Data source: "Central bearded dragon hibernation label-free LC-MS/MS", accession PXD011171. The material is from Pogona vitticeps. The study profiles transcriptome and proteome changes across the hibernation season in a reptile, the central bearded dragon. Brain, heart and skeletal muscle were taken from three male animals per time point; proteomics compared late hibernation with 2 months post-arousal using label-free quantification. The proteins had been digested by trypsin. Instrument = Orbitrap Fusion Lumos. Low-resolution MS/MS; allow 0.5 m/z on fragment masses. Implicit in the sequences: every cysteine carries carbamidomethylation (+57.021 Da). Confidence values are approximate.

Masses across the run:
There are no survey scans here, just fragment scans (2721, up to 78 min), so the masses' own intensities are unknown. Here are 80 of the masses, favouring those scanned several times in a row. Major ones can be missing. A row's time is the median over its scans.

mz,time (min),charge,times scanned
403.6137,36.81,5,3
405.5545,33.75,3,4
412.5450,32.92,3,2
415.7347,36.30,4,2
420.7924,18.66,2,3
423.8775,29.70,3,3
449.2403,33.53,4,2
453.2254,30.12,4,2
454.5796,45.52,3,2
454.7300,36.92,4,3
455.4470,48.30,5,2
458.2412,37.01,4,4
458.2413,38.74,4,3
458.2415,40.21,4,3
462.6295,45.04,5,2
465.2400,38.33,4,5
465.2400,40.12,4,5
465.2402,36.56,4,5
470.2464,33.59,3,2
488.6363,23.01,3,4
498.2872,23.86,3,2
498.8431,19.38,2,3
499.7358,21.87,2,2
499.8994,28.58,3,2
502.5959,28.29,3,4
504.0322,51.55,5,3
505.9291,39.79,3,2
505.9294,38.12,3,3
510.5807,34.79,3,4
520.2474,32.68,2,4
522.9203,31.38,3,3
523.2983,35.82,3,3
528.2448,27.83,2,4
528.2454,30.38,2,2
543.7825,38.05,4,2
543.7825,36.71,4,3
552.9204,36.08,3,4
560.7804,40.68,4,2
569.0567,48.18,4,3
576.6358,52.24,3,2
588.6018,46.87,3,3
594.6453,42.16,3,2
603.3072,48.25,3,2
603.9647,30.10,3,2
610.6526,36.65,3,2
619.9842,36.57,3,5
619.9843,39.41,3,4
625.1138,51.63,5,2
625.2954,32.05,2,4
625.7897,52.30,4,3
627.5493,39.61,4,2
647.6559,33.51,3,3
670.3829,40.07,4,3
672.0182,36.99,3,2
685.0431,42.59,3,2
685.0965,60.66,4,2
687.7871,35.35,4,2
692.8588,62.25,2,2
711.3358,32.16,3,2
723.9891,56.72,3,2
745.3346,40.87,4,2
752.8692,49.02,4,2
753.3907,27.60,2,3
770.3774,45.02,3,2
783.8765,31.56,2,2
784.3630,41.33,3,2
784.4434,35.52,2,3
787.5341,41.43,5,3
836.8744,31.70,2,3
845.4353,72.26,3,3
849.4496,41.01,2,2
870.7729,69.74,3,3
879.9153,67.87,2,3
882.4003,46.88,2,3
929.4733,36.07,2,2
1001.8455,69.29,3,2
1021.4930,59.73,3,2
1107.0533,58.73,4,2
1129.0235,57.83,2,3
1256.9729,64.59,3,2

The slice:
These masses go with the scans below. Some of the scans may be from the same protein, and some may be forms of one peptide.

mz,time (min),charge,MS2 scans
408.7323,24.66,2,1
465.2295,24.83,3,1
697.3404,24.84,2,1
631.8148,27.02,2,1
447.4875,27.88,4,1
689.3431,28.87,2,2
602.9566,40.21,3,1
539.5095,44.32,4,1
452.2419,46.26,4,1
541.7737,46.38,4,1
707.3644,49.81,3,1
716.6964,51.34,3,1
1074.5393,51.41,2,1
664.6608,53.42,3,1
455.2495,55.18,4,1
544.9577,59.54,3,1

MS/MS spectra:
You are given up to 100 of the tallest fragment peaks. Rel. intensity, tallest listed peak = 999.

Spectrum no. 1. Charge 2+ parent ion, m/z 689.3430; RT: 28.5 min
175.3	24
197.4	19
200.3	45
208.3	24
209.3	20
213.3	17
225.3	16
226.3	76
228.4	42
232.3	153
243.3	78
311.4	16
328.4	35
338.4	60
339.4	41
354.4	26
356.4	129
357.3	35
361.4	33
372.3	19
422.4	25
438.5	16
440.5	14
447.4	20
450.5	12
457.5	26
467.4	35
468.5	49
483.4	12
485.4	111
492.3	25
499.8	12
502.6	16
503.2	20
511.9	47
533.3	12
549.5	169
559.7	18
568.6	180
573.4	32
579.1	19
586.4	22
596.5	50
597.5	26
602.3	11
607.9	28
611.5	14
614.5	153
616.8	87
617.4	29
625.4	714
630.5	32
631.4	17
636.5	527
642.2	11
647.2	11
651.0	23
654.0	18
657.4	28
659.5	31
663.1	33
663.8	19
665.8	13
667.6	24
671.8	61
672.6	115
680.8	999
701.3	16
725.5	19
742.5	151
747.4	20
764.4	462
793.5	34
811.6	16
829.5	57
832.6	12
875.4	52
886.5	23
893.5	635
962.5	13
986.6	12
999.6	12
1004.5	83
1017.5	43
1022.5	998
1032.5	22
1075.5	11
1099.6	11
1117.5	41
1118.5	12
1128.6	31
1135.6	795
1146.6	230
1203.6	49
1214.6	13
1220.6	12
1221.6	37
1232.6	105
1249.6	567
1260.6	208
Possible identities:
- KNIEEKSGMEGR, firm
Peak labels: y1 = 175.3 | y2 = 232.3 | y3 = 361.4 | y4 = 492.3 | y5 = 549.5 | y6 = 636.5 | y7 = 764.4 | y8 = 893.5 | y8++ = 447.4 | y9 = 1022.5 | y9++ = 511.9 | y10 = 1135.6 | y10++ = 568.6 | y11 = 1249.6 | y11++ = 625.4 | b2 = 243.3 | b3 = 356.4 | b4 = 485.4 | b5 = 614.5 | b6 = 742.5 | b7 = 829.5 | b8 = 886.5 | b9 = 1017.5 | b10 = 1146.6 | b11 = 1203.6 | y8-H2O = 875.4 | y9-H2O = 1004.5 | y10-H2O = 1117.5 | y11-NH3 = 1232.6 | b2-NH3 = 226.3 | b3-H2O = 338.4 | b4-H2O = 467.4 | b4-NH3 = 468.5 | b5-H2O = 596.5 | b10-H2O = 1128.6 | a3 = 328.4 | a4 = 457.5 | a5 = 586.4 | precursor-H2O++ = 680.8 | b3 isotope = 357.3 | y10-H2O isotope = 1118.5

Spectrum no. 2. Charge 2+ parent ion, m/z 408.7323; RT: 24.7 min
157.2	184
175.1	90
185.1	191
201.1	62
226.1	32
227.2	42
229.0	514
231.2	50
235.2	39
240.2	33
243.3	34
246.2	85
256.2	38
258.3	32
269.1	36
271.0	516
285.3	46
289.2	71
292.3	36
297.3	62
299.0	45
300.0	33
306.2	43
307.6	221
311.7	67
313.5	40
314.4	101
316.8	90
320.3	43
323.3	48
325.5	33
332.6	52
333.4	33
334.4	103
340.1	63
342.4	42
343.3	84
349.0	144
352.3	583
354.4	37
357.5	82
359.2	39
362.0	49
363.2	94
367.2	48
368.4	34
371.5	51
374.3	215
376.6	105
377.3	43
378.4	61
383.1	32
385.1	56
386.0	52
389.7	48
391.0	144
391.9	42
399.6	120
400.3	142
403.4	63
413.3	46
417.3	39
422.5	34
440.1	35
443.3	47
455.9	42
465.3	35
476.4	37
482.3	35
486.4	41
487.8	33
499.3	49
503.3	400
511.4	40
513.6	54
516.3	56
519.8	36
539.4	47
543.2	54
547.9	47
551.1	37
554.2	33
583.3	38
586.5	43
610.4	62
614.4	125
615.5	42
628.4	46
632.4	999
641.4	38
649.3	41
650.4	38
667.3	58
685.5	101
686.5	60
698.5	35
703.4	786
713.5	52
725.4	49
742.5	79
Possible identities:
- LAEEKAR, good
Peak labels: y1 = 175.1 | y2 = 246.2 | y3 = 374.3 | y4 = 503.3 | y5 = 632.4 | y5++ = 316.8 | y6 = 703.4 | y6++ = 352.3 | b2 = 185.1 | y6-H2O++ = 343.3 | a2 = 157.2 | y5-H2O or a6 = 614.4 | precursor-H2O++ = 399.6

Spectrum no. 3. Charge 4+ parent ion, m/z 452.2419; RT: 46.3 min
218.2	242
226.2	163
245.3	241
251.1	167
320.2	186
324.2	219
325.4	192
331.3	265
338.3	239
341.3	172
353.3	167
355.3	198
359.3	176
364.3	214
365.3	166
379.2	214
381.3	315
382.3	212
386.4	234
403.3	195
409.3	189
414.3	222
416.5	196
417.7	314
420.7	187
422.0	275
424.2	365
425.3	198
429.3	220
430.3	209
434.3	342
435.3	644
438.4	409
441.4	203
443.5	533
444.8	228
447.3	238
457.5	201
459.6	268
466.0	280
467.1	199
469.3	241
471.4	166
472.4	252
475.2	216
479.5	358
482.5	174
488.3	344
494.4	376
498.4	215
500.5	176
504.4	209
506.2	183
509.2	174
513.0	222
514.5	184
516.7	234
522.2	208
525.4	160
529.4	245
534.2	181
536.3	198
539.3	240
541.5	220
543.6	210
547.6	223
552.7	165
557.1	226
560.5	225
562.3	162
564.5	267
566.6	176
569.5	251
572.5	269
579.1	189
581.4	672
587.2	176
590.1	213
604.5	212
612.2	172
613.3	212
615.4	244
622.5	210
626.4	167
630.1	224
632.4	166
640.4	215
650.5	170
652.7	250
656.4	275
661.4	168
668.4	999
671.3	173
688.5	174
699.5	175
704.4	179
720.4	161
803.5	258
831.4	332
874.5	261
Possible identities:
- KKALSSMGATYSSYLAK, firm
Peak labels: y2 = 218.2 | y3 = 331.3 | y4 = 494.4 | y5 = 581.4 | y6 = 668.4 | y7 = 831.4 | b4 = 441.4 | b6 = 615.4 | b8 = 803.5 | b9 = 874.5 | b10++ = 488.3 | b12++ = 613.3 | b10-H2O++ = 479.5

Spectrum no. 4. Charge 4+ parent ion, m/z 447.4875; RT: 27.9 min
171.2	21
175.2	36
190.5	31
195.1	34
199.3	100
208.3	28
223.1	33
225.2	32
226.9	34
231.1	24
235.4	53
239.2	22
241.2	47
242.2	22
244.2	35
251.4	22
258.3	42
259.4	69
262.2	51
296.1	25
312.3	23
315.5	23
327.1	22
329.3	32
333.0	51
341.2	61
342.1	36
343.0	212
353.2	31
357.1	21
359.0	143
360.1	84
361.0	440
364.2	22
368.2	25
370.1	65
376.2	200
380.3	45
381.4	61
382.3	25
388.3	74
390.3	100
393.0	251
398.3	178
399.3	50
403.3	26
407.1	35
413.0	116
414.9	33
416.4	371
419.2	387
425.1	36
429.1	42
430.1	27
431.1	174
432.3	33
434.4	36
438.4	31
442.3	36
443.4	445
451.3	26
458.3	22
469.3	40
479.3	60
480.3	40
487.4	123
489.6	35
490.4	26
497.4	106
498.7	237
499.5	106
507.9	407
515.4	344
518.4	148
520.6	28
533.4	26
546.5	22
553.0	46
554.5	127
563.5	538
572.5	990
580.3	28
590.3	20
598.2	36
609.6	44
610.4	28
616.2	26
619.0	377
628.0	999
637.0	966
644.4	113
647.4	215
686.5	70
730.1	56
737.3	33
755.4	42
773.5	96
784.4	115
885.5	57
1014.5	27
Possible identities:
- AVSGTAEAAAASPSEARLK, good
Peak labels: y10++ = 515.4 | b2 = 171.2 | b3 = 258.3 | b5-H2O or y3-H2O = 398.3 | y3 or b5 = 416.4 | y4 or b6 = 487.4 | precursor-H2O++++ = 443.4

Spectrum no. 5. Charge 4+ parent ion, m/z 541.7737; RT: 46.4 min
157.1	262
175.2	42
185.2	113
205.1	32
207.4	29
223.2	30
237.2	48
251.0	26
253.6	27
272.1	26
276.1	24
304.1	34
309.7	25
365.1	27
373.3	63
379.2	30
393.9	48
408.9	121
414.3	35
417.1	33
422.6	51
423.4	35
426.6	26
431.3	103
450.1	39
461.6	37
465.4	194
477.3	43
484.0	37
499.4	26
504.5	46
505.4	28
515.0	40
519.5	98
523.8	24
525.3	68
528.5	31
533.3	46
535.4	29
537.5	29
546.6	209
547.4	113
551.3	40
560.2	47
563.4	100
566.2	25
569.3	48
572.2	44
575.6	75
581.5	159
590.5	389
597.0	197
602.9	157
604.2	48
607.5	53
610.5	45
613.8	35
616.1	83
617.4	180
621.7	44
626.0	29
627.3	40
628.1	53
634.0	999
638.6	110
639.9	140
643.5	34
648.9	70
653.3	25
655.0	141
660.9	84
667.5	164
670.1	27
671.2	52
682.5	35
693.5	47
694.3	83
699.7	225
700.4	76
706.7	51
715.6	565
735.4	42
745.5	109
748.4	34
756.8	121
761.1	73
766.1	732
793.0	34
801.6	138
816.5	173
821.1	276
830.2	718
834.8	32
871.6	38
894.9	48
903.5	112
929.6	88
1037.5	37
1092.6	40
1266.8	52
Possible identities:
- ALSSM[+15.9949]GATYSSYLAKADQKR, firm
Peak labels: y1 = 175.2 | y3 = 431.3 | y5 = 617.4 | y6 = 745.5 | y7 = 816.5 | y7++ = 408.9 | y8 = 929.6 | y8++ = 465.4 | y9 = 1092.6 | y10++ = 590.5 | y11 = 1266.8 | y11++ = 634.0 | y12++ = 715.6 | y13++ = 766.1 | y14++ = 801.6 | y15++ = 830.2 | y16++ = 903.5 | y16+++ = 602.9 | y18+++ = 660.9 | b2 = 185.2 | b3 = 272.1 | b6 = 563.4 | b8 = 735.4 | y3-NH3 = 414.3 | y10-H2O++ = 581.5 | y15-H2O++ = 821.1 | a2 or y1-H2O = 157.1

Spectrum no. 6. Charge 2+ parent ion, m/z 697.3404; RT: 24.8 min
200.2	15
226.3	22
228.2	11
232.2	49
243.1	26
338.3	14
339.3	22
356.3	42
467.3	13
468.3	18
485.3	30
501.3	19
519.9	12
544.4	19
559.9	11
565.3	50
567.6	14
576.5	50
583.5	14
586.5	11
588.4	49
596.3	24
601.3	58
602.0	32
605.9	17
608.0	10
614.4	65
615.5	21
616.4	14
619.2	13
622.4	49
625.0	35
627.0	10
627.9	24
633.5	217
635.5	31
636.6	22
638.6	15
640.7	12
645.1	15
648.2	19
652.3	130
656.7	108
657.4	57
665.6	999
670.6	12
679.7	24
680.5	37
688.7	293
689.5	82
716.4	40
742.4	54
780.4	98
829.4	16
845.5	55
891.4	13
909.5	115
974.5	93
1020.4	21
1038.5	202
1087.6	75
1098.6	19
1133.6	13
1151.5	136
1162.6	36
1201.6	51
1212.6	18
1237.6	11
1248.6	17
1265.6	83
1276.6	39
Relative to scan 1, the neutral mass is about 15.99 Da heavier. Shared peaks include scan 1's b2, b3, b4, b5, b6, b7 and y2. Shifted by that mass: that scan's b10 to 1162.6, y5 to 565.3, y6 to 652.3, y7 to 780.4, y8 to 909.5.
Possible identities:
- KNIEEKSGM[+15.9949]EGR, firm
Peak labels: y2 = 232.2 | y5 = 565.3 | y6 = 652.3 | y7 = 780.4 | y8 = 909.5 | y9 = 1038.5 | y10 = 1151.5 | y10++ = 576.5 | y11 = 1265.6 | y11++ = 633.5 | b2 = 243.1 | b3 = 356.3 | b4 = 485.3 | b5 = 614.4 | b6 = 742.4 | b7 = 829.4 | b10 = 1162.6 | y9-H2O = 1020.4 | b2-NH3 = 226.3 | b3-NH3 = 339.3 | b5-H2O = 596.3 | b11-H2O = 1201.6 | b5 isotope = 615.5

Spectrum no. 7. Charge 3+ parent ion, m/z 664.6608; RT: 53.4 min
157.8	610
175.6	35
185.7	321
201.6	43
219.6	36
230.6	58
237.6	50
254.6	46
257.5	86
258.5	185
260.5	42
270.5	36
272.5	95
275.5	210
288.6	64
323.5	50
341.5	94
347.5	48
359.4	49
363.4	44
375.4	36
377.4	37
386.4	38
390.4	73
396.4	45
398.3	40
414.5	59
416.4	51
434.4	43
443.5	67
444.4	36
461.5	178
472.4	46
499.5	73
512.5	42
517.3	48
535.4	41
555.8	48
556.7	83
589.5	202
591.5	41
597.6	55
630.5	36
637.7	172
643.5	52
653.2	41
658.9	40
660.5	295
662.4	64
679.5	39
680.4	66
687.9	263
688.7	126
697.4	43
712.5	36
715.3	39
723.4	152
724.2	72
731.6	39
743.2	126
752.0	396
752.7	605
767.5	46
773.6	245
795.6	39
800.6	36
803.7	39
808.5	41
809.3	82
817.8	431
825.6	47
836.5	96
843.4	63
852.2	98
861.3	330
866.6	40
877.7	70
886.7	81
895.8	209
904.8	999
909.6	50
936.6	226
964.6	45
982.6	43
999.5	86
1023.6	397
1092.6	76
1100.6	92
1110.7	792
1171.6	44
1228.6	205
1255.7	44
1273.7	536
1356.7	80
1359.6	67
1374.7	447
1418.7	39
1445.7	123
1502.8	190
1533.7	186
Possible identities:
- ALSSMGATYSSYLAKADQK, firm
Peak labels: y2 = 275.5 | y3 = 390.4 | y4 = 461.5 | y5 = 589.5 | y6 = 660.5 | y7 = 773.6 | y8 = 936.6 | y9 = 1023.6 | y9++ = 512.5 | y10 = 1110.7 | y11 = 1273.7 | y11++ = 637.7 | y12 = 1374.7 | y12++ = 687.9 | y13 = 1445.7 | y13++ = 723.4 | y14 = 1502.8 | y14++ = 752.0 | y15++ = 817.8 | y16++ = 861.3 | y17++ = 904.8 | b4 = 359.4 | y6-NH3 = 643.5 | y12-H2O = 1356.7 | y14-H2O++ = 743.2 | y16-H2O++ = 852.2 | y17-H2O++ = 895.8 | b5-H2O = 472.4

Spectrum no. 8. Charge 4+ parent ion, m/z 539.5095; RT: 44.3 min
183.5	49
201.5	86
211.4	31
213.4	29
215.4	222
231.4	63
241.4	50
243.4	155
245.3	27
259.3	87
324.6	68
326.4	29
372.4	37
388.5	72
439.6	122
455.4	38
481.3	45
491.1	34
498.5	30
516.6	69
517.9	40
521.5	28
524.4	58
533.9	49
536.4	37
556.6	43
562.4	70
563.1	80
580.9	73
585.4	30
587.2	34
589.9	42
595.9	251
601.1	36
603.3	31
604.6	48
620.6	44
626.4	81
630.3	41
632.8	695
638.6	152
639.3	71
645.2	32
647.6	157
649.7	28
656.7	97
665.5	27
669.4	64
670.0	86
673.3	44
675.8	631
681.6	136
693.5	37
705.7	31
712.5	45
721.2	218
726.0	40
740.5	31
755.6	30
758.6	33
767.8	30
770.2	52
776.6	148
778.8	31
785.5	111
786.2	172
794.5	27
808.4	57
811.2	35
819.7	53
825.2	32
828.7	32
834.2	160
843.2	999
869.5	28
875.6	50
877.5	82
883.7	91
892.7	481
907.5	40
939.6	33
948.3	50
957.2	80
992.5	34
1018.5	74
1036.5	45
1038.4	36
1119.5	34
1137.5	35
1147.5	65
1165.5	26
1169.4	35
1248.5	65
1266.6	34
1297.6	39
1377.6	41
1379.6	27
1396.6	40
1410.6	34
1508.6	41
Possible identities:
- IEEVDEERYDTEMKLQK, firm
Peak labels: y3 = 388.5 | y4 = 516.6 | y5 = 647.6 | y6 = 776.6 | y7 = 877.5 | y7++ = 439.6 | y8 = 992.5 | y10++ = 656.7 | y11++ = 721.2 | y12++ = 785.5 | y13++ = 843.2 | y14++ = 892.7 | y15++ = 957.2 | y15+++ = 638.6 | b2 = 243.4 | b3 = 372.4 | y4-H2O = 498.5 | y6-H2O = 758.6 | y13-H2O++ = 834.2 | y14-H2O++ = 883.7 | a2 = 215.4 | b11-H2O++ or y16+++ = 681.6

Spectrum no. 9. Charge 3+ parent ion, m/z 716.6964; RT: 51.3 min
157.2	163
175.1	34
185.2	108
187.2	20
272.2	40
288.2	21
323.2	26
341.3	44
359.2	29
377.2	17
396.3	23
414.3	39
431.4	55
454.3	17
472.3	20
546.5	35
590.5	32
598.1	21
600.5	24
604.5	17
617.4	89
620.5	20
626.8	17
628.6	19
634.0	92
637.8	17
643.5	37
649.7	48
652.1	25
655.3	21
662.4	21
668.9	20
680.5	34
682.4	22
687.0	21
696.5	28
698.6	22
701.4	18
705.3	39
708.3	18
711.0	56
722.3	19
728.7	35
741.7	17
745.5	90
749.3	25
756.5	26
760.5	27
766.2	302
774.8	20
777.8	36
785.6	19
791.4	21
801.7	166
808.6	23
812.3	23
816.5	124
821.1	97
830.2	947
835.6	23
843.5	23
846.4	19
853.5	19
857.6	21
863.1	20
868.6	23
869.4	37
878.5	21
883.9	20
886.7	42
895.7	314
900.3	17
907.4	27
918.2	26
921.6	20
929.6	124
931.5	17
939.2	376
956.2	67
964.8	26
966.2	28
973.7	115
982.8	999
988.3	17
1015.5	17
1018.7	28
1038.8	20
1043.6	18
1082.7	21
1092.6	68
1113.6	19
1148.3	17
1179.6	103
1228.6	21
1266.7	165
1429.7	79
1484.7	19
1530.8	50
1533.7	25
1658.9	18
Compared with scan 5, this peptide measures about 16.00 Da lighter. Recurring here: scan 5's y7, y8, y9, y11, y11++, y13++, y14++ and y15++. Shifted by that mass, divided by the ion's charge: that scan's y16++ to 895.7.
Possible identities:
- ALSSMGATYSSYLAKADQKR, firm
Peak labels: y1 = 175.1 | y3 = 431.4 | y4 = 546.5 | y5 = 617.4 | y6 = 745.5 | y7 = 816.5 | y8 = 929.6 | y9 = 1092.6 | y10 = 1179.6 | y11 = 1266.7 | y11++ = 634.0 | y12 = 1429.7 | y13 = 1530.8 | y13++ = 766.2 | y14++ = 801.7 | y15 = 1658.9 | y15++ = 830.2 | y16++ = 895.7 | y17++ = 939.2 | y18++ = 982.8 | b2 = 185.2 | b3 = 272.2 | b4 = 359.2 | y3-NH3 = 414.3 | y15-H2O++ = 821.1 | y18-H2O++ = 973.7 | b4-H2O = 341.3 | a2 or y1-H2O = 157.2

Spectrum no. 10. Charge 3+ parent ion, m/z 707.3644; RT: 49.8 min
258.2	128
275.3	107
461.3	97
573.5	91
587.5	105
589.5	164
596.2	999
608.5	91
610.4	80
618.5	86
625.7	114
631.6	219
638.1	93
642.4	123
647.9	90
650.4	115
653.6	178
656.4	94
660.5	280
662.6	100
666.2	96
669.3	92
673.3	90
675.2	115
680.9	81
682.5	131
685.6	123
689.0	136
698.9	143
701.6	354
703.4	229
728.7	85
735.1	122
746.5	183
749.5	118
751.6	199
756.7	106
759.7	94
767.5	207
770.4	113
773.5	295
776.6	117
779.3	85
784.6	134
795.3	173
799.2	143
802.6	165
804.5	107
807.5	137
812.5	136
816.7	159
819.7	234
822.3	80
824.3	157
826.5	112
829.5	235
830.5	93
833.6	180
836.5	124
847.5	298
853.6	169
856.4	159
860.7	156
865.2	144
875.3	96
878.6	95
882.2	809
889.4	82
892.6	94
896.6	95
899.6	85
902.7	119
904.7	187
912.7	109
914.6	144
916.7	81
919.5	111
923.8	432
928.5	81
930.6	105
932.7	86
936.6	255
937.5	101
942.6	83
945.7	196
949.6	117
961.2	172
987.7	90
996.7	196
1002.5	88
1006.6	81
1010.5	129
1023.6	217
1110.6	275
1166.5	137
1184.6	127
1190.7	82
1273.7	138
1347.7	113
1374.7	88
Against scan 7, this peptide measures about 128.11 Da heavier. The peaks in common include scan 7's y6, y7, y8, y9, y10, y11, y12 and y17++.
Possible identities:
- KALSSMGATYSSYLAKADQK, firm
Peak labels: y2 = 275.3 | y4 = 461.3 | y6 = 660.5 | y7 = 773.5 | y8 = 936.6 | y9 = 1023.6 | y10 = 1110.6 | y11 = 1273.7 | y12 = 1374.7 | y17++ = 904.7 | y18++ = 961.2 | y19++ = 996.7 | b6 = 618.5 | b8 = 746.5 | b9 = 847.5 | b10 = 1010.5 | b12 = 1184.6 | b13 = 1347.7 | b18++ = 923.8 | y2-NH3 = 258.2 | y6-H2O = 642.4 | y8-NH3 = 919.5 | y9-NH3 = 1006.6 | b9-H2O = 829.5 | b19++ or y19-H2O++ = 987.7 | precursor-H2O+++ = 701.6 | y8 isotope = 937.5

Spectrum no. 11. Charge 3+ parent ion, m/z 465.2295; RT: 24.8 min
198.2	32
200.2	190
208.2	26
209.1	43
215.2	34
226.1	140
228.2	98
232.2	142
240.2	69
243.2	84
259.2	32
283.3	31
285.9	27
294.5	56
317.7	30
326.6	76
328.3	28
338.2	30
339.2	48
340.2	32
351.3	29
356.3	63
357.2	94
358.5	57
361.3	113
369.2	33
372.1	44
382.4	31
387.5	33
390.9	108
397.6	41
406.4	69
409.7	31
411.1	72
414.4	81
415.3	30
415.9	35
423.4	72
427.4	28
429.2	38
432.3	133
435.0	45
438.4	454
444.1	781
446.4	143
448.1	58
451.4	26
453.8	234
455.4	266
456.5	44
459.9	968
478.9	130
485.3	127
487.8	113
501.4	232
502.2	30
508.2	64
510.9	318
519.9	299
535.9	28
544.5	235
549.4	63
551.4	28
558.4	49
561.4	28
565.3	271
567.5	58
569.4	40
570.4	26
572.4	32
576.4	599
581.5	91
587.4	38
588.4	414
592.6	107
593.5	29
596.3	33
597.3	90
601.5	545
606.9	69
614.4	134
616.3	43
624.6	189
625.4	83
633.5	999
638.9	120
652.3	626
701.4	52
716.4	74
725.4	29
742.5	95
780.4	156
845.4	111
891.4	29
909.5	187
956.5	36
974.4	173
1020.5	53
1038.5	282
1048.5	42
The same neutral mass as scan 6, in a different charge state and at about the same time. Shared peaks include that scan's y2, y5, y6, y7, y8, y9, y10++ and y11++.
Possible identities:
- KNIEEKSGM[+15.9949]EGR, firm
Peak labels: y2 = 232.2 | y3 = 361.3 | y4 = 508.2 | y5 = 565.3 | y6 = 652.3 | y7 = 780.4 | y7++ = 390.9 | y8 = 909.5 | y8++ = 455.4 | y9 = 1038.5 | y9++ = 519.9 | y10++ = 576.4 | y11++ = 633.5 | b2 = 243.2 | b3 = 356.3 | b4 = 485.3 | b5 = 614.4 | b6 = 742.5 | b8++ = 444.1 | y8-H2O++ = 446.4 | y9-H2O++ = 510.9 | b2-NH3 = 226.1 | b3-H2O = 338.2 | b5-H2O = 596.3 | b5-NH3 = 597.3 | b11-H2O++ = 601.5 | a3 = 328.3

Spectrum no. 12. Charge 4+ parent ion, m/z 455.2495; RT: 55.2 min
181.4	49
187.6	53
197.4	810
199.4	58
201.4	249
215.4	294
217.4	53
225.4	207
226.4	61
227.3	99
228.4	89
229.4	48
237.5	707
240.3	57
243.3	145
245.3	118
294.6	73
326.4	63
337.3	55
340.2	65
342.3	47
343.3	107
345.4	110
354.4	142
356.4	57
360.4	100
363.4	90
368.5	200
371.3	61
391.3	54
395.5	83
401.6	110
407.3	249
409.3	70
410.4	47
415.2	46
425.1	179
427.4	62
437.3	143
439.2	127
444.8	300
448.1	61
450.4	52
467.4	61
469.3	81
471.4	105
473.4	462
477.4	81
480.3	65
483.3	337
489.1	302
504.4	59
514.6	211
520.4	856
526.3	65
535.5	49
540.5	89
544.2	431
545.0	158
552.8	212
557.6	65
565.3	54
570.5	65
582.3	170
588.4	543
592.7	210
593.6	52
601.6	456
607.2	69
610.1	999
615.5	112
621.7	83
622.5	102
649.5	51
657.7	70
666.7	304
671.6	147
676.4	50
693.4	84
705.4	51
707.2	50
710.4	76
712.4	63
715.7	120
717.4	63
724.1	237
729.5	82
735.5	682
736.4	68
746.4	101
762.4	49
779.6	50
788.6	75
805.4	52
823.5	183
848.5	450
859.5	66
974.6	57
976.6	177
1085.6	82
Possible identities:
- ELEDLNQKLFDLRGK, tentative
- EIEDLNQKIFDLRGK, tentative
Leucine and isoleucine cannot be told apart here.
Peak labels, assuming the first: y3 = 360.4 | y4 = 473.4 | y4++ = 237.5 | y5 = 588.4 | y6 = 735.5 | y6++ = 368.5 | y7 = 848.5 | y7++ = 425.1 | y8 = 976.6 | y8++ = 489.1 | y9++ = 552.8 | y10++ = 610.1 | y10+++ = 407.3 | y11++ = 666.7 | y11+++ = 444.8 | y12++ = 724.1 | y12+++ = 483.3 | y13++ = 788.6 | b2 = 243.3 | y3-H2O = 342.3 | y3-NH3 = 343.3 | y5-H2O = 570.5 | y6-H2O = 717.4 | b4-H2O = 469.3 | b5-H2O = 582.3 | y6 isotope = 736.4

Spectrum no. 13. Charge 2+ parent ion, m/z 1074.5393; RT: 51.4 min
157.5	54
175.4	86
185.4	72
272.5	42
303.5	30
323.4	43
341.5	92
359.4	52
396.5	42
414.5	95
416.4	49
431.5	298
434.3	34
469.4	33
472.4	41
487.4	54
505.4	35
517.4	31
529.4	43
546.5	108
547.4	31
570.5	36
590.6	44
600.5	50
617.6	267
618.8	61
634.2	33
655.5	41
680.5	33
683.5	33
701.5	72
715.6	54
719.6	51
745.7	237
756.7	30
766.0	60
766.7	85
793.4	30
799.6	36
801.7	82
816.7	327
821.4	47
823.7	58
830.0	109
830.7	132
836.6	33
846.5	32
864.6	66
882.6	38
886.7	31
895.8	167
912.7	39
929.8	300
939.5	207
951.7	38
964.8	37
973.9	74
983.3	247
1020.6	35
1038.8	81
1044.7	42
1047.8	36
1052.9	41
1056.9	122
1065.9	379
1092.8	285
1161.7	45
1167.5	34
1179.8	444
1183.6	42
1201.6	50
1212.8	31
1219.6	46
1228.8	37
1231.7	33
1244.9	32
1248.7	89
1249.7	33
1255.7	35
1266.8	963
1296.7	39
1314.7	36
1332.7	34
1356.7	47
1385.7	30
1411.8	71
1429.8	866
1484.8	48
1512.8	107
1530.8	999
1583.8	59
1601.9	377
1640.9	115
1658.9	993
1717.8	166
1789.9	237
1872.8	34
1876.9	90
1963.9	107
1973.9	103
The same neutral mass as scan 9, at another charge and at about the same time. Recurring here: scan 9's y11++, y12, y13, y13++, y14++, y15, y15++ and y16++.
Possible identities:
- ALSSMGATYSSYLAKADQKR, firm
Peak labels: y1 = 175.4 | y2 = 303.5 | y3 = 431.5 | y4 = 546.5 | y5 = 617.6 | y6 = 745.7 | y7 = 816.7 | y8 = 929.8 | y9 = 1092.8 | y10 = 1179.8 | y11 = 1266.8 | y11++ = 634.2 | y12 = 1429.8 | y12++ = 715.6 | y13 = 1530.8 | y13++ = 766.0 | y14 = 1601.9 | y14++ = 801.7 | y15 = 1658.9 | y15++ = 830.0 | y16 = 1789.9 | y16++ = 895.8 | y17 = 1876.9 | y18 = 1963.9 | b4 = 359.4 | b8 = 719.6 | b9 = 882.6 | b12 = 1219.6 | b13 = 1332.7 | b17 = 1717.8 | b19 = 1973.9 | y3-NH3 = 414.5 | y7-NH3 = 799.6 | y8-NH3 = 912.7 | y10-H2O = 1161.7 | y11-H2O = 1248.7 | y12-H2O = 1411.8 | y13-H2O = 1512.8 | y14-H2O = 1583.8 | y15-H2O = 1640.9 | b4-H2O = 341.5 | b5-H2O = 472.4 | b8-H2O = 701.5 | b9-H2O = 864.6 | b12-H2O = 1201.6 | b13-H2O = 1314.7 | b14-H2O = 1385.7 | precursor-H2O++ = 1065.9 | y5 isotope = 618.8

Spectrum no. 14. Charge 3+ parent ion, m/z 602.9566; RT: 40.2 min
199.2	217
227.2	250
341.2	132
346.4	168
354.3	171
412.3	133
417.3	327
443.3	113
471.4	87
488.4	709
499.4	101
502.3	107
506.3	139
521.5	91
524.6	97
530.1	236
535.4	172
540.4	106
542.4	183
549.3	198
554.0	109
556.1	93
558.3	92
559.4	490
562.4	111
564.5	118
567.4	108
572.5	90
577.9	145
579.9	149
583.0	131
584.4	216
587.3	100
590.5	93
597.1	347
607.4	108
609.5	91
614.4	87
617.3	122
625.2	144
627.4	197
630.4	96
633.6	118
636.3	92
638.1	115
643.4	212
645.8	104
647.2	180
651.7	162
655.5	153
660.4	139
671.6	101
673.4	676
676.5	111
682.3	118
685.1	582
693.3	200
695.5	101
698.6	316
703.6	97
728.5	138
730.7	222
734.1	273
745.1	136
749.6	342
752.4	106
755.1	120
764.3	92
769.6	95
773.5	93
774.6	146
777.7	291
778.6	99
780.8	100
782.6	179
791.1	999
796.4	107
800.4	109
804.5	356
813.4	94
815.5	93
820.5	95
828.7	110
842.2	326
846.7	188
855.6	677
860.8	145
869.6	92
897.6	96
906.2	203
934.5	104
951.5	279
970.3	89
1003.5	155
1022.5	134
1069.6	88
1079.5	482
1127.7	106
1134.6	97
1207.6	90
Possible identities:
- PENASTKGAFMNAAAGNR, firm
Peak labels: y3 = 346.4 | y4 = 417.3 | y5 = 488.4 | y6 = 559.4 | y7 = 673.4 | y8 = 804.5 | y9 = 951.5 | y10 = 1022.5 | y11 = 1079.5 | y11++ = 540.4 | y12 = 1207.6 | y14++ = 698.6 | y15++ = 734.1 | y16++ = 791.1 | y17++ = 855.6 | b2 = 227.2 | b3 = 341.2 | b4 = 412.3 | b10 = 1003.5 | b10++ = 502.3 | b11 = 1134.6 | b13++ = 660.4 | y6-NH3 = 542.4 | a2 = 199.2 | precursor-H2O+++ = 597.1

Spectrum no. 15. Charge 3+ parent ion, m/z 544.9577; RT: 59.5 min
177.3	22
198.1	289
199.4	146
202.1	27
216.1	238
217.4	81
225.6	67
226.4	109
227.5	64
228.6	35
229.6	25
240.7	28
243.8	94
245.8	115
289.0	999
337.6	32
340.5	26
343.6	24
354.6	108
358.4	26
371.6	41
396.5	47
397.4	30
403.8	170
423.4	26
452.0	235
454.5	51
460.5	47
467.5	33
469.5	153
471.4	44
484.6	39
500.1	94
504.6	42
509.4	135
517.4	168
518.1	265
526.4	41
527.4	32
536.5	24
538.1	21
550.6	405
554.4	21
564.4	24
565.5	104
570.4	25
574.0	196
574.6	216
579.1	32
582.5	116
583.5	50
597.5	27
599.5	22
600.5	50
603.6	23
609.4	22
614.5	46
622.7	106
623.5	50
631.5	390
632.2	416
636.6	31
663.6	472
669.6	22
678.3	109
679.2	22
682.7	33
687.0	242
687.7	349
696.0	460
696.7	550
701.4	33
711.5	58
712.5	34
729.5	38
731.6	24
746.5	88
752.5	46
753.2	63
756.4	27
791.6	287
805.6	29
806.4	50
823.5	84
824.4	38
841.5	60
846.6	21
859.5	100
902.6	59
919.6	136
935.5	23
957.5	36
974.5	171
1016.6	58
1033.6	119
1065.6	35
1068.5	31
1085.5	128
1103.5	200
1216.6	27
Possible identities:
- ELEDLNQKLFDLR, tentative
- EIEDLNQKIFDLR, tentative
Leucine and isoleucine cannot be told apart here.
Peak labels, assuming the first: y4 = 550.6 | y5 = 663.6 | y6 = 791.6 | y6++ = 396.5 | y7 = 919.6 | y7++ = 460.5 | y8 = 1033.6 | y8++ = 517.4 | y9++ = 574.0 | y10++ = 631.5 | y11++ = 696.0 | y12++ = 752.5 | b5 = 600.5 | y11-H2O++ = 687.0 | b5-H2O = 582.5 | b5-H2O isotope = 583.5

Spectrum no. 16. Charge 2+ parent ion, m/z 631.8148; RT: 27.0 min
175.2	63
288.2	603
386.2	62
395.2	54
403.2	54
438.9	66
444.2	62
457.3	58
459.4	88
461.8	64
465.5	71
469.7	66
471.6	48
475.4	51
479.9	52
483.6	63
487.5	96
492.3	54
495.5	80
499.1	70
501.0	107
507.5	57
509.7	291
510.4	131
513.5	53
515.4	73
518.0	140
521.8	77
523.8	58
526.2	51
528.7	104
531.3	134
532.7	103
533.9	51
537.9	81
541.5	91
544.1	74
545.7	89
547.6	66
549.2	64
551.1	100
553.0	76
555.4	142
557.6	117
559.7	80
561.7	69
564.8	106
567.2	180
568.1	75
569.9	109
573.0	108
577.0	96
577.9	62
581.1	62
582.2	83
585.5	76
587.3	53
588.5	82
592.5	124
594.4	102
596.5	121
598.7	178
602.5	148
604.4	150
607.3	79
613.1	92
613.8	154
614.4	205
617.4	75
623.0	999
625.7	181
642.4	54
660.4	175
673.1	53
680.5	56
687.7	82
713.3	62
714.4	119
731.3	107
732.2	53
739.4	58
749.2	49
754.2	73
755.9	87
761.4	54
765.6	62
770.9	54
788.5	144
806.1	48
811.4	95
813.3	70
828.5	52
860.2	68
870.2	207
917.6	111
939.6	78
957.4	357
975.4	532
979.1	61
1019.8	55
Possible identities:
- EDTEKEKDLR, firm
Peak labels: y1 = 175.2 | y2 = 288.2 | y3 = 403.2 | y4 = 531.3 | y5 = 660.4 | y6 = 788.5 | y7 = 917.6 | y7++ = 459.4 | b8 = 975.4 | y5-H2O = 642.4 | b6-H2O = 714.4 | b8-H2O = 957.4 | precursor-H2O++ = 623.0

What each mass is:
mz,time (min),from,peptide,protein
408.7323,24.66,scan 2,LAEEKAR,TNNT3
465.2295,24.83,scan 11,KNIEEKSGM[+15.9949]EGR,TNNI2
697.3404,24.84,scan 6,KNIEEKSGM[+15.9949]EGR,TNNI2
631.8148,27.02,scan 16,EDTEKEKDLR,TNNI2
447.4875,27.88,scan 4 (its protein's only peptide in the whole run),AVSGTAEAAAASPSEARLK,CYP27A1 (rests on one peptide)
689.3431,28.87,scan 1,KNIEEKSGMEGR,TNNI2
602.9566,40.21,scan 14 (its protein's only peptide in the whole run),PENASTKGAFMNAAAGNR,CCT4 (rests on one peptide)
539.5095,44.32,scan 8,IEEVDEERYDTEMKLQK,TNNI2
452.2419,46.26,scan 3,KKALSSMGATYSSYLAK,TNNT3
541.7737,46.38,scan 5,ALSSM[+15.9949]GATYSSYLAKADQKR,TNNT3
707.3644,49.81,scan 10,KALSSMGATYSSYLAKADQK,TNNT3
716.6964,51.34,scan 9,ALSSMGATYSSYLAKADQKR,TNNT3
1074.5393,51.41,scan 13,ALSSMGATYSSYLAKADQKR,TNNT3
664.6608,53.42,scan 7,ALSSMGATYSSYLAKADQK,TNNT3
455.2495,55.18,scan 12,ELEDLNQKLFDLRGK (I or L uncertain),TNNI2
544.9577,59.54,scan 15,ELEDLNQKLFDLR (I or L uncertain),TNNI2

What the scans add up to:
- Scans 1, 6, 8, 11, 12, 15 and 16: 5 peptides of Troponin I, fast skeletal muscle (TNNI2, A0ABM5F8N1). These scans cover residues 94-110, 114-128, 169-178 and 185-196 of its 206 residues.
- Scans 2, 3, 5, 7, 9, 10 and 13: 5 peptides of Troponin T, fast skeletal muscle (TNNT3, A0ABM5FL80). These scans cover residues 104-110 and 127-148 of its 239 residues.